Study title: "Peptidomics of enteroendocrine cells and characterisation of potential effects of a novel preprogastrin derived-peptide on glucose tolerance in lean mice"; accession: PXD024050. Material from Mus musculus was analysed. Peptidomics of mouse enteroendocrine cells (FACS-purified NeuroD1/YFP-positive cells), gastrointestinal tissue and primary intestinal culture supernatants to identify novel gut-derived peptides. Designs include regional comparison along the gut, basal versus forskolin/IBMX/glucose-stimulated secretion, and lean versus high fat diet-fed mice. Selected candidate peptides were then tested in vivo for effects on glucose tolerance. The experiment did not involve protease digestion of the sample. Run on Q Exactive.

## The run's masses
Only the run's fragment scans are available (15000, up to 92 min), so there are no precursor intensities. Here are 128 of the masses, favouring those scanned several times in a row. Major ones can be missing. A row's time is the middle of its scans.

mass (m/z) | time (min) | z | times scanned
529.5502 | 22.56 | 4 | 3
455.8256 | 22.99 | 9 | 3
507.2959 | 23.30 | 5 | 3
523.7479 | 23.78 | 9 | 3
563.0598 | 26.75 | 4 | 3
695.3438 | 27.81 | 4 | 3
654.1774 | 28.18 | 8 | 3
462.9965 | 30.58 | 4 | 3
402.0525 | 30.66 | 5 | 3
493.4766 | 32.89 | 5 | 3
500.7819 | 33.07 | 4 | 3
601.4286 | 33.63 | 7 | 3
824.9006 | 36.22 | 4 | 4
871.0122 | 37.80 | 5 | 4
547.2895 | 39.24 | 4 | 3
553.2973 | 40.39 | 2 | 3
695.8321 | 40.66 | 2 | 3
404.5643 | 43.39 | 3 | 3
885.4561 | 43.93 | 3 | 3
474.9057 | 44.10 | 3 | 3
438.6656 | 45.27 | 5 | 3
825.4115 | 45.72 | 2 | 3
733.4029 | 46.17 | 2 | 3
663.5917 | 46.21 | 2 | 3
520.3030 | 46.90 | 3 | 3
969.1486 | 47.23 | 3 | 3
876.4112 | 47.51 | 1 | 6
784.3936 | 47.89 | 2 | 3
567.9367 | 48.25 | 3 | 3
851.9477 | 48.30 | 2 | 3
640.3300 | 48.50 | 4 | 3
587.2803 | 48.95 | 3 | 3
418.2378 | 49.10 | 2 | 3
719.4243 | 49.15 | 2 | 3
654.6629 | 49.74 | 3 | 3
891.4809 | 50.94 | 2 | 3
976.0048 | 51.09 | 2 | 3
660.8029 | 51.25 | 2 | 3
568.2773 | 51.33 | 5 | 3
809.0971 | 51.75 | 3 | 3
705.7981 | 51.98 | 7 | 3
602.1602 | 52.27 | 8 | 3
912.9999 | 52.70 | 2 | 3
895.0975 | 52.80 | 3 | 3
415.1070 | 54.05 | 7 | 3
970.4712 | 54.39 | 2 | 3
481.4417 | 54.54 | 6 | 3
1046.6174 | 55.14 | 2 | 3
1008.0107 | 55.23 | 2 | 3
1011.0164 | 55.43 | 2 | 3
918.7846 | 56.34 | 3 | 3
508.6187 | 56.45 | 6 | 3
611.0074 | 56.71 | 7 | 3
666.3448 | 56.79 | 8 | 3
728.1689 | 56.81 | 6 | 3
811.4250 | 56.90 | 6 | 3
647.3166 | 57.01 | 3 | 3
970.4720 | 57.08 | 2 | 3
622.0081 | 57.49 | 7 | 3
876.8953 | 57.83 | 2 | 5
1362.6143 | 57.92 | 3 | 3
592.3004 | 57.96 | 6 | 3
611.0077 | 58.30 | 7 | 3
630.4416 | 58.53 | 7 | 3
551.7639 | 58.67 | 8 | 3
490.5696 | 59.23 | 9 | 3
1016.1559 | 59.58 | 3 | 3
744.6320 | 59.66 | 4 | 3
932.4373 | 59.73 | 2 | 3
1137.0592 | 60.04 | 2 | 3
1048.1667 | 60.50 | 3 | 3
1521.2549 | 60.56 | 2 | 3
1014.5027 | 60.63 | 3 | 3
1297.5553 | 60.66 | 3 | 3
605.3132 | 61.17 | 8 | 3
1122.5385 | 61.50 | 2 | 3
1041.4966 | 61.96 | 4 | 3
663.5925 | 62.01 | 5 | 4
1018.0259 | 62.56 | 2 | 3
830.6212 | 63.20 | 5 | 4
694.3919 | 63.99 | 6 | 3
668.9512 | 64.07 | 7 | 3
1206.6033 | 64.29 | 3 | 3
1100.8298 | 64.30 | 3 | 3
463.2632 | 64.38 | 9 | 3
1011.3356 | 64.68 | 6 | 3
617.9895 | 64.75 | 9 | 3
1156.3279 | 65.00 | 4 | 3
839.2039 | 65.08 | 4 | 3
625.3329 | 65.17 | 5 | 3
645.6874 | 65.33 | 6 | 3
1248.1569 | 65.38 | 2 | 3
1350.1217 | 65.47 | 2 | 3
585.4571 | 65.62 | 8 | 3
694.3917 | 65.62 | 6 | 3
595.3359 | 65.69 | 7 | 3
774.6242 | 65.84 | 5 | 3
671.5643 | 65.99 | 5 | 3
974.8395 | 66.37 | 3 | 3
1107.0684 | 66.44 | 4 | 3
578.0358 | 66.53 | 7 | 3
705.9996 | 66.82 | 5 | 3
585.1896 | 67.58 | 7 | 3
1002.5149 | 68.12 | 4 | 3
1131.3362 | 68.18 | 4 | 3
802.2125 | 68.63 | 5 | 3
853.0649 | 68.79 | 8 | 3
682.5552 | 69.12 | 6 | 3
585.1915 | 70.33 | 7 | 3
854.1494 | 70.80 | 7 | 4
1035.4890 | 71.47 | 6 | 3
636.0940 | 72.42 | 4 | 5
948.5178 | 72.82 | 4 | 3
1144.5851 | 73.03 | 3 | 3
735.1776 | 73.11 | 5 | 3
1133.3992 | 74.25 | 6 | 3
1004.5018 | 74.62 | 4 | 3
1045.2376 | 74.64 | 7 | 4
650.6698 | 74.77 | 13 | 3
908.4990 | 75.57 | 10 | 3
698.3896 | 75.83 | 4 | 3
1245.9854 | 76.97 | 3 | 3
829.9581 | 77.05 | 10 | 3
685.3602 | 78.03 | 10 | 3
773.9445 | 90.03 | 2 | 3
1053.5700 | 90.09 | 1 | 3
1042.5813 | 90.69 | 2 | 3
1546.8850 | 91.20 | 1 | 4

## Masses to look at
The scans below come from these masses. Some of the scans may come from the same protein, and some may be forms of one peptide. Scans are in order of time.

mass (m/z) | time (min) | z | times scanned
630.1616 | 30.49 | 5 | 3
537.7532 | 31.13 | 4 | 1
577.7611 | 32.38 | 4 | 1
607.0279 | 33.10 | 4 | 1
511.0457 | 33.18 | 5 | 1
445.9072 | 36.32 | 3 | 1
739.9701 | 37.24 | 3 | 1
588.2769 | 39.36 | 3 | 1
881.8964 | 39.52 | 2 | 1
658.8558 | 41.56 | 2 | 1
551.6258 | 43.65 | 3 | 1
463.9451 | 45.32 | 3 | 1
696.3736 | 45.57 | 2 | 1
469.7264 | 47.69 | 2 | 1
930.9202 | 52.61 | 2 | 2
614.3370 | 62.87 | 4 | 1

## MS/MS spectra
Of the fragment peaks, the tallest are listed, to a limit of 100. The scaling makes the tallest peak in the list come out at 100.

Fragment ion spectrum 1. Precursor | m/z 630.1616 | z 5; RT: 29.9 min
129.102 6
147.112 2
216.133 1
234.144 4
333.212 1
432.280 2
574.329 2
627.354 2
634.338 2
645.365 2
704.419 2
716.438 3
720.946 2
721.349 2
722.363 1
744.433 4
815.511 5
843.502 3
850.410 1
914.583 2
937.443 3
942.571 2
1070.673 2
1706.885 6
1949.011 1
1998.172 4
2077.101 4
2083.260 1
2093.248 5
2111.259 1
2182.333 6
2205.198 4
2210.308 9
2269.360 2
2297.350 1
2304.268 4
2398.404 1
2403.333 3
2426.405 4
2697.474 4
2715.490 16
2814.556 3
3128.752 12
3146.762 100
Match: unassigned

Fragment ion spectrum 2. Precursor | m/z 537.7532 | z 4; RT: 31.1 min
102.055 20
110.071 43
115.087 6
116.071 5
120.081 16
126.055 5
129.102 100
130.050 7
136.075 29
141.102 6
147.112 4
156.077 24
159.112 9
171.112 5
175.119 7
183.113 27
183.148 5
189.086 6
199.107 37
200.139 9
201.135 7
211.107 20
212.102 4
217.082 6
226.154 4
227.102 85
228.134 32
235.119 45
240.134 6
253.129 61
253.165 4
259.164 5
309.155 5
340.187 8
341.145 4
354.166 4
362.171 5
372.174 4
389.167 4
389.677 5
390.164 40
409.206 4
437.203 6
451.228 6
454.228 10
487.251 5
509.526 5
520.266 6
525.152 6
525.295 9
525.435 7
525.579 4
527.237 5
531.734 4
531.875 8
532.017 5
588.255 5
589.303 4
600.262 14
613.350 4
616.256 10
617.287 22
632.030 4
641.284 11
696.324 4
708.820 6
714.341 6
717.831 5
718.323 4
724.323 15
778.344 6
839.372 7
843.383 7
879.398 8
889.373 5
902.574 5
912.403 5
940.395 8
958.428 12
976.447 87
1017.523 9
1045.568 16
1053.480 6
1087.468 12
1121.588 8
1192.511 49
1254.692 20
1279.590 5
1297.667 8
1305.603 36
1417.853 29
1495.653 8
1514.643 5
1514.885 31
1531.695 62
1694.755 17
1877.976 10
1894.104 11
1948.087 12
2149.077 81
Match: LNPEYPELSEPTHNHHPH, probability 0.99
Marked peaks:
m/z 976.45: y8
m/z 227.10: int. PE
m/z 1531.70: y13
m/z 253.13: y2
m/z 1192.51: y10
m/z 235.12: y2-18
m/z 110.07: immonium H
m/z 390.16: int. PEY
m/z 199.11: int. PT
m/z 1305.60: y11
m/z 228.13: b2
m/z 136.08: immonium Y
m/z 156.08: y1
m/z 617.29: b5
m/z 102.06: immonium E
m/z 211.11: b2-17
m/z 1694.76: y14
m/z 724.32: int. PTHNHH
m/z 600.26: b5-17
m/z 958.43: y8-18
m/z 1087.47: y9-18
m/z 641.28: y5
m/z 454.23: b4
m/z 616.26: int. PEYPE
m/z 200.14: a2
m/z 340.19: int. PEL
m/z 879.40: y7
m/z 843.38: b7
m/z 839.37: y14-17(2+)
m/z 437.20: b4-17
m/z 708.82: y12-18(2+)
m/z 217.08: int. SE
m/z 778.34: y6
m/z 189.09: int. SE-28
m/z 714.34: b6
m/z 389.68: y6(2+)
m/z 527.24: y4
m/z 588.26: y10-17(2+)
m/z 912.40: y15(2+)
m/z 1514.64: y13-17
m/z 171.11: int. PT-28
m/z 717.83: y12(2+)
m/z 212.10: int. NP
m/z 341.15: int. NPE
m/z 389.17: int. HNH
m/z 696.32: b6-18
m/z 372.17: y3-18

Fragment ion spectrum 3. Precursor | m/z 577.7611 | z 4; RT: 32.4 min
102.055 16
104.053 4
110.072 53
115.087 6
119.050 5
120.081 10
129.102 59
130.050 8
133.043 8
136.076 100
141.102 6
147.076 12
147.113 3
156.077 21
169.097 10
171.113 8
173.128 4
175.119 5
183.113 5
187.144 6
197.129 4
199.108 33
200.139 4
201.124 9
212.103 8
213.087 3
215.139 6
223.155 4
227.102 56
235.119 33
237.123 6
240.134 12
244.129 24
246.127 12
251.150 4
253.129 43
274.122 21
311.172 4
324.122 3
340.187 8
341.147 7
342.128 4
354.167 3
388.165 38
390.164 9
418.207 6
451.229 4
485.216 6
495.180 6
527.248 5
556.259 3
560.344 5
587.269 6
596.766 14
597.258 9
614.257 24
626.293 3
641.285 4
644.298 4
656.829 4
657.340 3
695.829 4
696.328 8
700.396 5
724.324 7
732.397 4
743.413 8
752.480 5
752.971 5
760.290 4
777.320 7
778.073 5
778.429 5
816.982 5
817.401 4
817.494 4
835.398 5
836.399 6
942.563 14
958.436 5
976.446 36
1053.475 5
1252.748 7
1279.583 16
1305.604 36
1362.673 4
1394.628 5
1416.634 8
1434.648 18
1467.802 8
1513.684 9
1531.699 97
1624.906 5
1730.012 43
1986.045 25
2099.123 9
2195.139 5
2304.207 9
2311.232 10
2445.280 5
Against scan 2, the neutral mass is about 160.03 Da heavier. Shared peaks include scan 2's y1, y2, y4, y5, y8, y11 and y13. Moved by the same mass: scan 2's b2 to 388.17 (b3 here), b4 to 614.26 (b5 here), b5 to 777.32 (b6 here).
Match: C(+57.02)LNPEYPELSEPTHNHHPH, probability 0.99
Marked peaks:
m/z 136.08: immonium Y
m/z 1531.70: y13
m/z 227.10: int. PE
m/z 110.07: immonium H
m/z 253.13: y2
m/z 388.17: b3
m/z 976.45: y8
m/z 1305.60: y11
m/z 235.12: y2-18
m/z 199.11: int. PT
m/z 614.26: b5
m/z 156.08: y1
m/z 274.12: b2
m/z 1434.65: y12
m/z 102.06: immonium E
m/z 596.77: y10(2+)
m/z 246.13: a2
m/z 201.12: int. LS
m/z 390.16: int. PEY
m/z 1513.68: y13-18
m/z 212.10: int. NP
m/z 340.19: int. PEL
m/z 133.04: a1
m/z 1416.63: y12-18
m/z 171.11: int. PT-28
m/z 341.15: int. NPE
m/z 724.32: int. PTHNHH
m/z 777.32: b6
m/z 587.27: int. PTHNH
m/z 485.22: b4
m/z 958.44: y8-18
m/z 527.25: y4
m/z 183.11: int. LS-18
m/z 641.29: y5
m/z 644.30: y11-18(2+)
m/z 760.29: b6-17
m/z 173.13: int. LS-28
m/z 556.26: int. PELSE

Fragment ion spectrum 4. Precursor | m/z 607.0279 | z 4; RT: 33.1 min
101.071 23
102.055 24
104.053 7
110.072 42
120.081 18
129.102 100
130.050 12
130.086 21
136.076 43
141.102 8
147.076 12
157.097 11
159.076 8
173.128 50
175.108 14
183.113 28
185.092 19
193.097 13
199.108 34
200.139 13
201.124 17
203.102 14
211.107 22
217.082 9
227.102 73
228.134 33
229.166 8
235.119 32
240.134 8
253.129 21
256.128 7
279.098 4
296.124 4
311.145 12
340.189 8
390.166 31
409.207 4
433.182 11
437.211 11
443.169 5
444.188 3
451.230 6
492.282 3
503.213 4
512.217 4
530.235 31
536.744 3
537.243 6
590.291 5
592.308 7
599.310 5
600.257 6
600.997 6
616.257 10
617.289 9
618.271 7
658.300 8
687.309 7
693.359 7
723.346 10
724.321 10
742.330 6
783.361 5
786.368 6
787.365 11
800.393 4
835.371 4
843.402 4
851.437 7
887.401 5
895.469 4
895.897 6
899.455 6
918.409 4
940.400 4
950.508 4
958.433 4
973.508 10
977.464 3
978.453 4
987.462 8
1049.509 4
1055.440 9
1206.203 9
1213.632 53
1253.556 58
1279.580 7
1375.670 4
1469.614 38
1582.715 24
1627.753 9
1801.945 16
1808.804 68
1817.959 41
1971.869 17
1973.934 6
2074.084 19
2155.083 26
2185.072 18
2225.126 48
Against scan 2, the neutral mass is about 277.10 Da heavier. Recurring here: that scan's b2 and b5. Moved by the same mass: scan 2's y1 to 433.18 (y3 here), y2 to 530.24 (y4 here), y8 to 1253.56 (y10 here), y10 to 1469.61 (y12 here), y11 to 1582.72 (y13 here).
Match: LNPEYPELSEPTHNHHPHNY, probability 0.99
Marked peaks:
m/z 1808.80: y15
m/z 1253.56: y10
m/z 136.08: immonium Y
m/z 110.07: immonium H
m/z 1469.61: y12
m/z 228.13: b2
m/z 390.17: int. PEY
m/z 530.24: y4
m/z 1582.72: y13
m/z 102.06: immonium E
m/z 211.11: b2-17
m/z 1971.87: y16
m/z 200.14: a2
m/z 433.18: y3
m/z 616.26: int. PEYPE
m/z 724.32: int. PTHNHH
m/z 617.29: b5
m/z 340.19: int. PEL
m/z 618.27: y10-18(2+)
m/z 895.90: y15-18(2+)
m/z 279.10: y2-17
m/z 296.12: y2

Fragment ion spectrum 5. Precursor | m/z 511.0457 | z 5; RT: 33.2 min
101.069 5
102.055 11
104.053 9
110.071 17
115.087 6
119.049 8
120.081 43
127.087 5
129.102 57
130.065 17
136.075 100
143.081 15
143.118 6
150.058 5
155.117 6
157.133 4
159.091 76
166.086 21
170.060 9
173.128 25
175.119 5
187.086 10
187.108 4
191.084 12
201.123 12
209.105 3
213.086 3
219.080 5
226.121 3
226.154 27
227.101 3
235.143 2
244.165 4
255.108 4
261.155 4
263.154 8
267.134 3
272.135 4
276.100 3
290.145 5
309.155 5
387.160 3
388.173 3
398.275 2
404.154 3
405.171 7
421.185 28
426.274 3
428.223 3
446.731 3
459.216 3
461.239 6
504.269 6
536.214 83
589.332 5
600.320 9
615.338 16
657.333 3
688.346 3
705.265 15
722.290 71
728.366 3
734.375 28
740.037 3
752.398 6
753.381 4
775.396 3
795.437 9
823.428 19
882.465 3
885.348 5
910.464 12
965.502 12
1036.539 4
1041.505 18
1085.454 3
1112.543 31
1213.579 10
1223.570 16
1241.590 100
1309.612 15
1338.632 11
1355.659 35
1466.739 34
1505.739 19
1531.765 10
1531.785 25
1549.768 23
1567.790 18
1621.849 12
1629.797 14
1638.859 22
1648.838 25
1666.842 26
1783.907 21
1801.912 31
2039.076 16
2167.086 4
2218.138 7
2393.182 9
Match: AC(+57.02)RVKHASMAEPKTVYWDRDM, probability 0.99
Marked peaks:
m/z 136.08: immonium Y
m/z 1241.59: b11
m/z 536.21: y4
m/z 159.09: immonium W
m/z 722.29: y5
m/z 1466.74: b13
m/z 1112.54: b10
m/z 421.19: y3
m/z 734.38: b6-18
m/z 226.15: int. PK
m/z 1666.84: b15
m/z 173.13: int. TV-28
m/z 1648.84: b15-18
m/z 1549.77: b14-18
m/z 1638.86: a15
m/z 823.43: b7
m/z 1567.79: b14
m/z 1041.51: b9
m/z 110.07: immonium H
m/z 1223.57: b11-18
m/z 615.34: b5
m/z 705.27: y5-17
m/z 191.08: int. SM-28
m/z 910.46: b8
m/z 201.12: int. TV
m/z 1338.63: b12
m/z 102.06: immonium E
m/z 1213.58: y9
m/z 795.44: a7
m/z 104.05: immonium M
m/z 752.40: b6
m/z 589.33: int. PKTVY
m/z 885.35: y6
m/z 150.06: y1
m/z 219.08: int. SM
m/z 272.14: int. DR
m/z 446.73: b8-18(2+)
m/z 775.40: b14-18(2+)
m/z 882.47: a8
m/z 227.10: int. EP
m/z 388.17: b3
m/z 387.16: int. DRD
m/z 1085.45: y8
m/z 404.15: y3-17

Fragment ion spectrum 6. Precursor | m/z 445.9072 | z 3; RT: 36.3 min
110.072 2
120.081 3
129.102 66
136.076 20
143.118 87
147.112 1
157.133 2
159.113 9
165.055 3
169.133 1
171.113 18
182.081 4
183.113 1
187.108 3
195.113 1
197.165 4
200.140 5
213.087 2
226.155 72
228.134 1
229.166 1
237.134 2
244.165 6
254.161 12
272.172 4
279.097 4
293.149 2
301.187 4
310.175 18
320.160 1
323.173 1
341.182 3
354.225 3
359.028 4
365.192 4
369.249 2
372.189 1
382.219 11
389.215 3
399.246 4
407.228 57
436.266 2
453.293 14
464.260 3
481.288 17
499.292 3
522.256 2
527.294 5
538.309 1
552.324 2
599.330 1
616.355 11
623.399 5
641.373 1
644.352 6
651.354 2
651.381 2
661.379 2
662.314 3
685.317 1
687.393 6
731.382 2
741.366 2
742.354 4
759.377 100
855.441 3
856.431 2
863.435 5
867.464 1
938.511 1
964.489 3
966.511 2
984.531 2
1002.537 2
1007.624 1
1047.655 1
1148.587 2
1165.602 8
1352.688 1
Match: GLPRQVYDPKY, probability 0.99
Marked peaks:
m/z 759.38: int. PRQVYD
m/z 143.12: a2
m/z 407.23: y3
m/z 136.08: immonium Y
m/z 310.18: y2
m/z 171.11: b2
m/z 481.29: int. PRQV
m/z 382.22: int. PRQ
m/z 1165.60: y9
m/z 644.35: int. PRQVY
m/z 182.08: y1
m/z 389.22: y3-18
m/z 341.18: int. DPK
m/z 552.32: b5
m/z 293.15: y2-17
m/z 522.26: y4
m/z 685.32: y5

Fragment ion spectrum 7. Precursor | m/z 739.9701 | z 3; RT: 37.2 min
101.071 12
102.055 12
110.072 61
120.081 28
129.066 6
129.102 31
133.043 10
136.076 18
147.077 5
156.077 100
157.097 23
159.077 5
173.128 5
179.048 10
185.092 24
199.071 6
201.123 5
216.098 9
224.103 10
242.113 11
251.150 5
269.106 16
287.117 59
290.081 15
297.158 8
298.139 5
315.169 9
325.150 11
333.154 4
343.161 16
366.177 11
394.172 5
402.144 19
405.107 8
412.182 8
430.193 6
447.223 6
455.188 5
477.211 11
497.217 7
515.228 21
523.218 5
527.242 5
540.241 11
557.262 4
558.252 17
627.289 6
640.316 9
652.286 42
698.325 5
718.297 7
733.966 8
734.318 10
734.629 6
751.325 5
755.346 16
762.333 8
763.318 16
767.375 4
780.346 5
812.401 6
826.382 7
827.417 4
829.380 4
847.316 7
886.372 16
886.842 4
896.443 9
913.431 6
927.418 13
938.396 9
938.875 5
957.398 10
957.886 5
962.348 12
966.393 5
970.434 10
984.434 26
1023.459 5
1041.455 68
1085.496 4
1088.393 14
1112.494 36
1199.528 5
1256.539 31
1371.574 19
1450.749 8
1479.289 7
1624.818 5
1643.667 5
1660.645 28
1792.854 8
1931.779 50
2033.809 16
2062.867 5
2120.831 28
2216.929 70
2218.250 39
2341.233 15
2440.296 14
Match: PSGTSQC(+57.02)EDGSAGGFQHLDMH, probability 0.99
Marked peaks:
m/z 156.08: y1
m/z 1041.46: y9
m/z 110.07: immonium H
m/z 287.12: y2
m/z 1931.78: b19
m/z 652.29: y5
m/z 1112.49: y10
m/z 1256.54: y12
m/z 120.08: immonium F
m/z 1660.65: y15
m/z 2120.83: y20
m/z 984.43: y8
m/z 185.09: b2
m/z 157.10: a2
m/z 515.23: y4
m/z 402.14: y3
m/z 1371.57: y13
m/z 558.25: b6
m/z 2033.81: y19
m/z 343.16: b4
m/z 269.11: y2-18
m/z 763.32: y6-17
m/z 290.08: int. C(+57.02)E
m/z 1088.39: b11-18
m/z 927.42: y7
m/z 102.06: immonium E
m/z 962.35: b9
m/z 101.07: immonium Q
m/z 366.18: int. HLD
m/z 540.24: b6-18
m/z 242.11: b3
m/z 325.15: b4-18
m/z 224.10: b3-18
m/z 133.04: immonium C(cam)
m/z 216.10: int. SQ
m/z 405.11: int. C(+57.02)ED
m/z 733.97: p-18(3+)
m/z 762.33: y6-18
m/z 412.18: b5-18
m/z 497.22: y4-18
m/z 847.32: b8
m/z 430.19: b5
m/z 129.07: int. AG
m/z 159.08: int. GT
m/z 780.35: y6
m/z 1199.53: y11
m/z 957.89: b19-17(2+)
m/z 966.39: b19(2+)
m/z 251.15: int. HL
m/z 333.15: int. GFQ

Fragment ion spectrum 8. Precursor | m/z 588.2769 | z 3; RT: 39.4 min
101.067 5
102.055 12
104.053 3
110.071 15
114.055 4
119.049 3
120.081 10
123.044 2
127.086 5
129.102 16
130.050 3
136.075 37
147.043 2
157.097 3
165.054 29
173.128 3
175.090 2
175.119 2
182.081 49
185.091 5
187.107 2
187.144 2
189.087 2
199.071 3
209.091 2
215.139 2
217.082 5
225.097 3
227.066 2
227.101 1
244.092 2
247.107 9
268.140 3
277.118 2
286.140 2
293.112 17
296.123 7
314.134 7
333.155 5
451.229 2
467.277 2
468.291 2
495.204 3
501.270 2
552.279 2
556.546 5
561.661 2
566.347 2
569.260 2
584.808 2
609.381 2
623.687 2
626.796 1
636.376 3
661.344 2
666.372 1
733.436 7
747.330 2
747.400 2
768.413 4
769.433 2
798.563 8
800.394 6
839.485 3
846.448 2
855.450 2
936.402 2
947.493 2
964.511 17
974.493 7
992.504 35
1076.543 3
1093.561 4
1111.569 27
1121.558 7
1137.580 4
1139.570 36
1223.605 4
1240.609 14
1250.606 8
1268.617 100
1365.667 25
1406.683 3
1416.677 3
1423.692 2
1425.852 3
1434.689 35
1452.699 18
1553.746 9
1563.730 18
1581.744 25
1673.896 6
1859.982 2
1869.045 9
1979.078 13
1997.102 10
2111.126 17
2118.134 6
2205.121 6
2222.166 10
Match: (-17.03)-QRAKVAMSHFEPSEY, probability 0.99
Marked peaks:
m/z 1268.62: b11
m/z 182.08: y1
m/z 136.08: immonium Y
m/z 1139.57: b10
m/z 1434.69: b13-18
m/z 992.50: b9
m/z 1365.67: b12
m/z 1581.74: b14
m/z 1563.73: b14-18
m/z 1452.70: b13
m/z 964.51: a9
m/z 293.11: y2-18
m/z 110.07: immonium H
m/z 102.06: immonium E
m/z 120.08: immonium F
m/z 1553.75: a14
m/z 1250.61: b11-18
m/z 296.12: int. EPS-18
m/z 314.13: int. EPS
m/z 1121.56: b10-18
m/z 974.49: b9-18
m/z 185.09: int. PS
m/z 217.08: int. SE
m/z 768.41: b7
m/z 268.14: b2
m/z 495.20: y4
m/z 199.07: int. SE-18
m/z 157.10: int. PS-28
m/z 225.10: int. SH
m/z 104.05: immonium M
m/z 277.12: int. FE
m/z 209.09: int. EP-18
m/z 189.09: int. SE-28
m/z 855.45: b8
m/z 467.28: b4
m/z 566.35: b5
m/z 227.10: int. EP

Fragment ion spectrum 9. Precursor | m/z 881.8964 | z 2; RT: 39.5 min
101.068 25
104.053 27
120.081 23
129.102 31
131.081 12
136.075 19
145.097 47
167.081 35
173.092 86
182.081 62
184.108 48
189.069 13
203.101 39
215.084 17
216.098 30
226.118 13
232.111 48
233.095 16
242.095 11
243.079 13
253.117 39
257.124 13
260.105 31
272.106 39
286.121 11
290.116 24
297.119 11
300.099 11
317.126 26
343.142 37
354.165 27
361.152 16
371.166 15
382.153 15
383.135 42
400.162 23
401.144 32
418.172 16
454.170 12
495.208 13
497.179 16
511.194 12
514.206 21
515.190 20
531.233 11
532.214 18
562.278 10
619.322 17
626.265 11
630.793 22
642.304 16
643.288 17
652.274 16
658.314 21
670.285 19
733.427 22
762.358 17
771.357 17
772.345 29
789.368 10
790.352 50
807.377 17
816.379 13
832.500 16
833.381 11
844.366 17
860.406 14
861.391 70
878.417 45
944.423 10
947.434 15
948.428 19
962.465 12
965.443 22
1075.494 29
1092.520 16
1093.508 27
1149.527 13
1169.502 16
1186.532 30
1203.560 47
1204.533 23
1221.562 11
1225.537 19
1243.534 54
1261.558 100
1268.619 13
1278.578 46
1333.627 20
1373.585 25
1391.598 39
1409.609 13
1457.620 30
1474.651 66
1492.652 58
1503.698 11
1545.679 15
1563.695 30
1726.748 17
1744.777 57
Match: QMGTNKFASQQGMTAY, probability 0.99
Marked peaks:
m/z 1261.56: b12-17
m/z 173.09: int. TA
m/z 861.39: b8-17
m/z 182.08: y1
m/z 1492.65: b14-18
m/z 790.35: b7-17
m/z 232.11: a2
m/z 145.10: int. TA-28
m/z 1203.56: b11-18
m/z 1278.58: b12
m/z 878.42: b8
m/z 272.11: int. MGT-18
m/z 1391.60: b13-18
m/z 253.12: y2
m/z 401.14: b4-17
m/z 260.11: b2
m/z 1563.70: b15-18
m/z 216.10: int. TN
m/z 1075.49: b10-18
m/z 1093.51: b10
m/z 104.05: immonium M
m/z 354.17: y3
m/z 317.13: b3
m/z 290.12: int. MGT
m/z 120.08: immonium F
m/z 400.16: b4-18
m/z 1204.53: b11-17
m/z 630.79: b12-18(2+)
m/z 965.44: b9
m/z 514.21: b5-18
m/z 515.19: b5-17
m/z 670.29: y6
m/z 948.43: b9-17
m/z 136.08: immonium Y
m/z 532.21: b5
m/z 215.08: int. MT-18
m/z 807.38: b7
m/z 643.29: b6-17
m/z 652.27: y6-18
m/z 233.10: int. MT
m/z 418.17: b4
m/z 642.30: b6-18
m/z 361.15: int. GMTA
m/z 947.43: b9-18
m/z 860.41: b8-18
m/z 257.12: int. QQ
m/z 189.07: int. MG
m/z 243.08: b2-17
m/z 1409.61: b13
m/z 1221.56: b11
m/z 1503.70: y14
m/z 300.10: b3-17
m/z 242.10: b2-18
m/z 789.37: b7-18

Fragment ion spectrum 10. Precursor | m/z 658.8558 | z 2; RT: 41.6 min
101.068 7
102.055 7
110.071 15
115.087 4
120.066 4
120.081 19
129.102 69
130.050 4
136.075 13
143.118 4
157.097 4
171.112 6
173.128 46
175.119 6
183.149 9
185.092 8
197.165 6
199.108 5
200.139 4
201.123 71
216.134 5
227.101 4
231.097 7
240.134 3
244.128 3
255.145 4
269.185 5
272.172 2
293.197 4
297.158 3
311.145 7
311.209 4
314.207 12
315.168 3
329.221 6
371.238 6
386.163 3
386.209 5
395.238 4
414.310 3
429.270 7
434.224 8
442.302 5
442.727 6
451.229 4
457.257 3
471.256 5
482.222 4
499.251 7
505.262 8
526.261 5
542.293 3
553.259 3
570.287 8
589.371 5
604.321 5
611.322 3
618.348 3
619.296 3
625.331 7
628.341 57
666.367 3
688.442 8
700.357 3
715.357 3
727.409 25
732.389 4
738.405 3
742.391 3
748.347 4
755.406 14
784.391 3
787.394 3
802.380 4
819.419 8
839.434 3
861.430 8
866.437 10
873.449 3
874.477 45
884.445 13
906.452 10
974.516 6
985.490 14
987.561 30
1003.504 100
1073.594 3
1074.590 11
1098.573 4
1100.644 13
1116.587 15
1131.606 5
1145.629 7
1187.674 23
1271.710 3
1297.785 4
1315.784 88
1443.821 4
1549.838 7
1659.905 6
Match: SLLPSSNLAGKET, probability 0.99
Marked peaks:
m/z 1003.50: y10
m/z 201.12: b2
m/z 173.13: a2
m/z 1116.59: y11
m/z 985.49: y10-18
m/z 314.21: b3
m/z 906.45: y9
m/z 505.26: y5
m/z 434.22: y4
m/z 570.29: int. PSSNLA
m/z 819.42: y8
m/z 102.06: y1-18
m/z 231.10: y2-18
m/z 499.25: int. PSSNL
m/z 732.39: y7
m/z 1098.57: y11-18
m/z 120.07: y1
m/z 315.17: int. SNL
m/z 618.35: y6
m/z 715.36: y7-17
m/z 297.16: int. SNL-18
Looks chimeric with: KSILFVPTSAPR/2 at m/z 658.39, with y1 175.12, b2 216.13, y2 272.17, b4 442.30, b5 589.37, y6 628.34, b6 688.44, y7 727.41, y8 874.48, y9 987.56, y10 1100.64, y11 1187.67

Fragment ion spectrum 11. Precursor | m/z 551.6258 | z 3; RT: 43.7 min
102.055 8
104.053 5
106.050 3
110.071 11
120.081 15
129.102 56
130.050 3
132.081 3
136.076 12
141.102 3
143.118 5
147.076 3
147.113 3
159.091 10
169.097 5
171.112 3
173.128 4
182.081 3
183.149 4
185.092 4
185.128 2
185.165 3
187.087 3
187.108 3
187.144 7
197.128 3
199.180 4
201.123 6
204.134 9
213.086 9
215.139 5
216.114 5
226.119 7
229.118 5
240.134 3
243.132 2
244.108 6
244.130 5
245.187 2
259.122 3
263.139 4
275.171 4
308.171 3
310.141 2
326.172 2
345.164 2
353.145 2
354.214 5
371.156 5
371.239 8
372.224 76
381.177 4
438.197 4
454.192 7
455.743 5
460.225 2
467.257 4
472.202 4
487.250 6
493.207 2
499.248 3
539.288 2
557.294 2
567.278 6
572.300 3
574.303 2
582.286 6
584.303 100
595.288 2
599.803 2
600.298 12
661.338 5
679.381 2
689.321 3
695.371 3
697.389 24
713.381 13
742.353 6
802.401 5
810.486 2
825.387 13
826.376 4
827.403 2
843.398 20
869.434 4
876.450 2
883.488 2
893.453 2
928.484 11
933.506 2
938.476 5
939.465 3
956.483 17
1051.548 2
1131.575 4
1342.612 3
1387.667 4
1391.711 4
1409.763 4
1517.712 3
Match: GWKPGSETIIPDPAGK, probability 0.99
Marked peaks:
m/z 584.30: y6
m/z 372.22: y4
m/z 129.10: y1-18
m/z 697.39: y7
m/z 843.40: b8
m/z 956.48: b9
m/z 825.39: b8-18
m/z 928.48: a9
m/z 159.09: immonium W
m/z 213.09: int. PD
m/z 204.13: y2
m/z 102.06: immonium E
m/z 226.12: int. PAG
m/z 187.14: int. TI-28
m/z 567.28: y6-17
m/z 487.25: y5
m/z 742.35: b7
m/z 244.11: b2
m/z 244.13: y5(2+)
m/z 215.14: int. TI
m/z 169.10: int. PA
m/z 216.11: a2
m/z 938.48: b9-18
m/z 371.16: int. PGSE
m/z 354.21: y4-18
m/z 275.17: y3
m/z 381.18: int. PDPA
m/z 472.20: int. PGSET
m/z 1409.76: y14
m/z 826.38: b8-17
m/z 185.09: int. PD-28
m/z 438.20: int. PDPAG
m/z 141.10: int. PA-28
m/z 939.47: b9-17
m/z 187.11: y2-17
m/z 197.13: int. TI-18
m/z 147.11: y1
m/z 679.38: y7-18
m/z 1051.55: b10-18
m/z 310.14: int. PDP
m/z 326.17: int. IPD

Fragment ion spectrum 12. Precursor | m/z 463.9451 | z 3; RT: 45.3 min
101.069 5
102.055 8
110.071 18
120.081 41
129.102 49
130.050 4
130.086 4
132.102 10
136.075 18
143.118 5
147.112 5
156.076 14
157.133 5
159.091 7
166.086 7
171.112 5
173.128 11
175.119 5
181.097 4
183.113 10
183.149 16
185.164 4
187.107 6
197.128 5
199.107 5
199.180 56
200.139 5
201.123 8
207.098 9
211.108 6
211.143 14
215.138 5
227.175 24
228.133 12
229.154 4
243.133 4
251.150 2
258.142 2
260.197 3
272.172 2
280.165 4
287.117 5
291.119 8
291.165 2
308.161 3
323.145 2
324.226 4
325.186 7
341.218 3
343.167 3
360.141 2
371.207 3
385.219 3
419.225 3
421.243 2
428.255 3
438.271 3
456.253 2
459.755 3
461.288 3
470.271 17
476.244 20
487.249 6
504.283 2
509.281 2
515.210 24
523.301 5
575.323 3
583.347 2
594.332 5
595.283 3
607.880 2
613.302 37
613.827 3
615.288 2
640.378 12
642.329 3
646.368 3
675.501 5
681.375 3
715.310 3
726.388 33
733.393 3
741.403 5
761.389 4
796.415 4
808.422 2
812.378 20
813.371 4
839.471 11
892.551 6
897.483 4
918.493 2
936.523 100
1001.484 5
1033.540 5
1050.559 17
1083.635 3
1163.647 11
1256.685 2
Match: LLLNPLLHGGASGK, probability 0.99
Marked peaks:
m/z 936.52: y10
m/z 199.18: a2
m/z 129.10: y1-18
m/z 613.30: y7
m/z 726.39: y8
m/z 227.18: b2
m/z 476.24: y6
m/z 110.07: immonium H
m/z 1050.56: y11
m/z 1163.65: y12
m/z 839.47: y9
m/z 325.19: int. LNP
m/z 187.11: y2-17
m/z 147.11: y1
m/z 1033.54: y11-17
m/z 130.09: y1-17
m/z 324.23: int. PLL
m/z 438.27: int. LLNP
m/z 419.23: y5
m/z 461.29: int. PLLH
m/z 341.22: int. LLN
m/z 291.17: y3
m/z 323.15: int. HGGA

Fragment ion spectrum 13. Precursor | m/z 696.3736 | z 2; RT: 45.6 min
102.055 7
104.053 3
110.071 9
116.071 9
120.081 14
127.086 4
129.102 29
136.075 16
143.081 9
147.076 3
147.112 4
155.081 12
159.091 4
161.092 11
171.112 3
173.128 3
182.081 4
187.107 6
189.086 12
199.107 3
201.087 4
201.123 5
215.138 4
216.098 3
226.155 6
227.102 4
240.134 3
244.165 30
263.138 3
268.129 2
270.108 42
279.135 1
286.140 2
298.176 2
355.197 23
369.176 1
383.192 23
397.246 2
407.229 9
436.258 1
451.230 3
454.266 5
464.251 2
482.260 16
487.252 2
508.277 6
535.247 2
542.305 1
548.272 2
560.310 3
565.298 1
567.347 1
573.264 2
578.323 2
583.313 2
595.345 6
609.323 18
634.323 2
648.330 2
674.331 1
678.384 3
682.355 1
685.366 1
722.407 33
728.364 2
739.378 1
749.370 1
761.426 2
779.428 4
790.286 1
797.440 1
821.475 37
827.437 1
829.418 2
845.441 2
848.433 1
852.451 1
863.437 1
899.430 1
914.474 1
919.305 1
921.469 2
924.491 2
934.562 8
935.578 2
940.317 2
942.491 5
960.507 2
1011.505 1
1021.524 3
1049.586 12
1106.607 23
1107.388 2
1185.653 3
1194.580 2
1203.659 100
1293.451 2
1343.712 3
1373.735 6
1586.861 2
Match: STPGDIVITTYPK, probability 0.99
Marked peaks:
m/z 1203.66: y11
m/z 270.11: int. PGD
m/z 821.48: y7
m/z 722.41: y6
m/z 244.17: y2
m/z 129.10: y1-18
m/z 1106.61: y10
m/z 383.19: int. PGDI
m/z 609.32: y5
m/z 136.08: immonium Y
m/z 482.26: int. PGDIV
m/z 189.09: b2
m/z 1049.59: y9
m/z 155.08: int. PG
m/z 161.09: a2
m/z 407.23: y3
m/z 934.56: y8
m/z 226.16: y2-18
m/z 508.28: y4
m/z 595.35: int. PGDIVI
m/z 147.11: y1
m/z 127.09: int. PG-28
m/z 215.14: int. IT
m/z 1185.65: y11-18
m/z 199.11: int. TP
m/z 171.11: int. TP-28
m/z 286.14: b3
m/z 268.13: b3-18

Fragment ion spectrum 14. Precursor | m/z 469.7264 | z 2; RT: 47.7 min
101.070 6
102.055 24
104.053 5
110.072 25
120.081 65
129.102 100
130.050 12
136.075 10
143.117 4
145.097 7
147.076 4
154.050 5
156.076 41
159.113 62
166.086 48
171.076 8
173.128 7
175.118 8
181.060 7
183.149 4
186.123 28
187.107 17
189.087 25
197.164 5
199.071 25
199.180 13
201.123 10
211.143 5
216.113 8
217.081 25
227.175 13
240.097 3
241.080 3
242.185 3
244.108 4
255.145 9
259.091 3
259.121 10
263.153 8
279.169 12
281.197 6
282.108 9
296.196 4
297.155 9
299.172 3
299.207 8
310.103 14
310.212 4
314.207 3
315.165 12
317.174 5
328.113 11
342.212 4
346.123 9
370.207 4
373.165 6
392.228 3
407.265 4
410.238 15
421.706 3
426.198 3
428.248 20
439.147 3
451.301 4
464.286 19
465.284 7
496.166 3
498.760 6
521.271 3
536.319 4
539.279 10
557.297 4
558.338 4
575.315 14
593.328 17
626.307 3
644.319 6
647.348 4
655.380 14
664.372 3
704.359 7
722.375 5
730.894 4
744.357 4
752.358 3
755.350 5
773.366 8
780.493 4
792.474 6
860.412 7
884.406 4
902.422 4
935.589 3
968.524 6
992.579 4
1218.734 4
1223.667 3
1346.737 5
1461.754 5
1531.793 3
Match: (+42.01)-SSEEGKLF, probability 0.99
Marked peaks:
m/z 120.08: immonium F
m/z 166.09: y1
m/z 189.09: a2
m/z 217.08: b2
m/z 199.07: b2-18
m/z 102.06: a1
m/z 428.25: int. EGKL
m/z 464.29: y4
m/z 593.33: y5
m/z 575.32: y5-18
m/z 279.17: y2
m/z 130.05: b1
m/z 315.17: int. EGK
m/z 328.11: b3-18
m/z 346.12: b3
m/z 297.16: int. EGK-18
m/z 299.21: int. GKL
m/z 773.37: b7
m/z 704.36: y6-18
m/z 722.38: y6
m/z 755.35: b7-18
m/z 407.27: y3

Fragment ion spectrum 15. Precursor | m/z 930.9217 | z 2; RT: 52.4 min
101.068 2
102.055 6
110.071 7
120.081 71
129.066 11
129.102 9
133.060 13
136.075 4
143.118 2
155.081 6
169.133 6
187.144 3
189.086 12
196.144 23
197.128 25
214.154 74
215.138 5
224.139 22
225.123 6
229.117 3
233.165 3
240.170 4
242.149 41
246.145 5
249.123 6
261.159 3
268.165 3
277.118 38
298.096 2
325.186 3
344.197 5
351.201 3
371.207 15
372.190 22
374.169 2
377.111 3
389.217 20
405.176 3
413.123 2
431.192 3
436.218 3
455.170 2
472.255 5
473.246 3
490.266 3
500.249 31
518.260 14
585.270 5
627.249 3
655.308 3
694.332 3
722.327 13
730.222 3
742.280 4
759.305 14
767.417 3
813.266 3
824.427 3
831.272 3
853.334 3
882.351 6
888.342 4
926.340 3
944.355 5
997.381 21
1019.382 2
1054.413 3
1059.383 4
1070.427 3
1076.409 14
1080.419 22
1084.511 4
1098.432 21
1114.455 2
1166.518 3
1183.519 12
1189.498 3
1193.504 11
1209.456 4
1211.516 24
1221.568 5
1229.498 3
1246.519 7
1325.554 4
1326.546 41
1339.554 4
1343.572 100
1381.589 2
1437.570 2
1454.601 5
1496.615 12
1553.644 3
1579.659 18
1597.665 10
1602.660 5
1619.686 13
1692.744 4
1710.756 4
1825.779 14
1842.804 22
Match: QIFEPGLGMEHC(+57.02)DTLN, probability 0.99
Marked peaks:
m/z 1343.57: y12
m/z 214.15: a2
m/z 120.08: immonium F
m/z 1326.55: y12-17
m/z 242.15: b2
m/z 277.12: int. FE
m/z 500.25: b4-18
m/z 197.13: int. TL-18
m/z 224.14: b2-18
m/z 372.19: b3-17
m/z 389.22: b3
m/z 371.21: b3-18
m/z 1076.41: y9
m/z 759.31: y6
m/z 518.26: b4
m/z 133.06: y1
m/z 1619.69: y14
m/z 1496.62: b13-18
m/z 1597.67: b14-18
m/z 1246.52: y11
m/z 110.07: immonium H
m/z 225.12: b2-17
m/z 249.12: int. FE-28
m/z 155.08: int. PG
m/z 102.06: immonium E
m/z 246.15: y2
m/z 215.14: int. TL
m/z 1221.57: b11-18
m/z 1602.66: y14-17
m/z 585.27: int. PGLGME
m/z 1454.60: y13-18
m/z 888.34: y7
m/z 1325.55: y12-18
m/z 1710.76: b15-18
m/z 1059.38: y9-17
m/z 742.28: y6-17
m/z 1084.51: b10-18
m/z 1229.50: y11-17
m/z 268.17: int. PGL
m/z 187.14: int. TL-28
m/z 229.12: y2-17
m/z 490.27: a4
m/z 1189.50: y10
m/z 325.19: int. PGLG
m/z 824.43: b8-18
m/z 377.11: int. C(+57.02)DT
m/z 431.19: int. FEPG
m/z 655.31: b6-17
m/z 261.16: int. IF
m/z 233.17: int. IF-28
m/z 767.42: b7-18
m/z 374.17: int. FEP
m/z 455.17: int. GMEH
m/z 1019.38: y8
m/z 298.10: int. HC(+57.02)
m/z 413.12: int. HC(+57.02)D
m/z 1381.59: b12-18

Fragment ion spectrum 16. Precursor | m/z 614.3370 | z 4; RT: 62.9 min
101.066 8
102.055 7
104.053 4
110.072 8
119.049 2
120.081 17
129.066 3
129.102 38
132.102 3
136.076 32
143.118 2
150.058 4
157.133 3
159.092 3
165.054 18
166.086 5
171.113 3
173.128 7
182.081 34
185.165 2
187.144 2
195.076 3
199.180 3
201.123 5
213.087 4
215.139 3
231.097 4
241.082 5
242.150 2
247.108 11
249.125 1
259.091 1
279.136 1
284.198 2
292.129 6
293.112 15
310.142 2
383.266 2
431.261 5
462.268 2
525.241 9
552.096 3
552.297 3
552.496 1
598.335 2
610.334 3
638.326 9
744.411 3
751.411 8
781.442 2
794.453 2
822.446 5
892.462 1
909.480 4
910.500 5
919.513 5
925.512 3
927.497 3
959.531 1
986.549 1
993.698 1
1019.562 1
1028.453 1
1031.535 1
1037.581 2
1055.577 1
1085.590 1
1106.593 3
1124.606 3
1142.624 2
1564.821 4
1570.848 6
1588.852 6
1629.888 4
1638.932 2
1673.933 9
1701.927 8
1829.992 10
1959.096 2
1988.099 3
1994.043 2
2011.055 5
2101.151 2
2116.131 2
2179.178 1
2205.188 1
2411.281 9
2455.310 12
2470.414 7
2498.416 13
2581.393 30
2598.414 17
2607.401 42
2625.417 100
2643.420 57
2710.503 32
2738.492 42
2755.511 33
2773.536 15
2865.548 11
Match: none found

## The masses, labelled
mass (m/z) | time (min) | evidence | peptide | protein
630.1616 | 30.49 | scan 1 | not assigned | -
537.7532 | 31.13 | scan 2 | LNPEYPELSEPTHNHHPH | Cnn1
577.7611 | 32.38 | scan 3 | C(+57.02)LNPEYPELSEPTHNHHPH | Cnn1
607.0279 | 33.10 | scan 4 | LNPEYPELSEPTHNHHPHNY | Cnn1
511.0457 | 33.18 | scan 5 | AC(+57.02)RVKHASMAEPKTVYWDRDM | B2m
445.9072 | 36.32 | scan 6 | GLPRQVYDPKY | Cnn1
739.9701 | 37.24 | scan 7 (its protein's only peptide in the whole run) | PSGTSQC(+57.02)EDGSAGGFQHLDMH | Cbs (rests on one peptide)
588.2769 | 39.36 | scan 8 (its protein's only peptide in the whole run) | (-17.03)-QRAKVAMSHFEPSEY | Aco2 (rests on one peptide)
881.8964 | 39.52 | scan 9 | QMGTNKFASQQGMTAY | Cnn1
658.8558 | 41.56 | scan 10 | SLLPSSNLAGKET | Raver1
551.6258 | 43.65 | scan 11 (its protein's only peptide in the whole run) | GWKPGSETIIPDPAGK | Prdx4 (rests on one peptide)
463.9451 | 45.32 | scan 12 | LLLNPLLHGGASGK | Raver1
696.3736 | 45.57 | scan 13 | STPGDIVITTYPK | Sult1b1
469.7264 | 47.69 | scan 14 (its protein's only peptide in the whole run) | (+42.01)-SSEEGKLF | Rbm3 (rests on one peptide)
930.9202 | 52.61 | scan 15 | QIFEPGLGMEHC(+57.02)DTLN | Cnn1
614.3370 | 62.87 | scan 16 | not assigned | -

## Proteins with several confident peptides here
- Scans 2, 3, 4, 6, 9 and 15: 6 peptides of Calponin-1 (Cnn1, Q08091). These scans cover residues 167-182, 227-242 and 262-293 of its 297 residues.
- Scans 10 and 12: 2 peptides of Ribonucleoprotein PTB-binding 1 (Raver1, Q9CW46). These scans cover residues 345-358 and 520-532 of its 748 residues.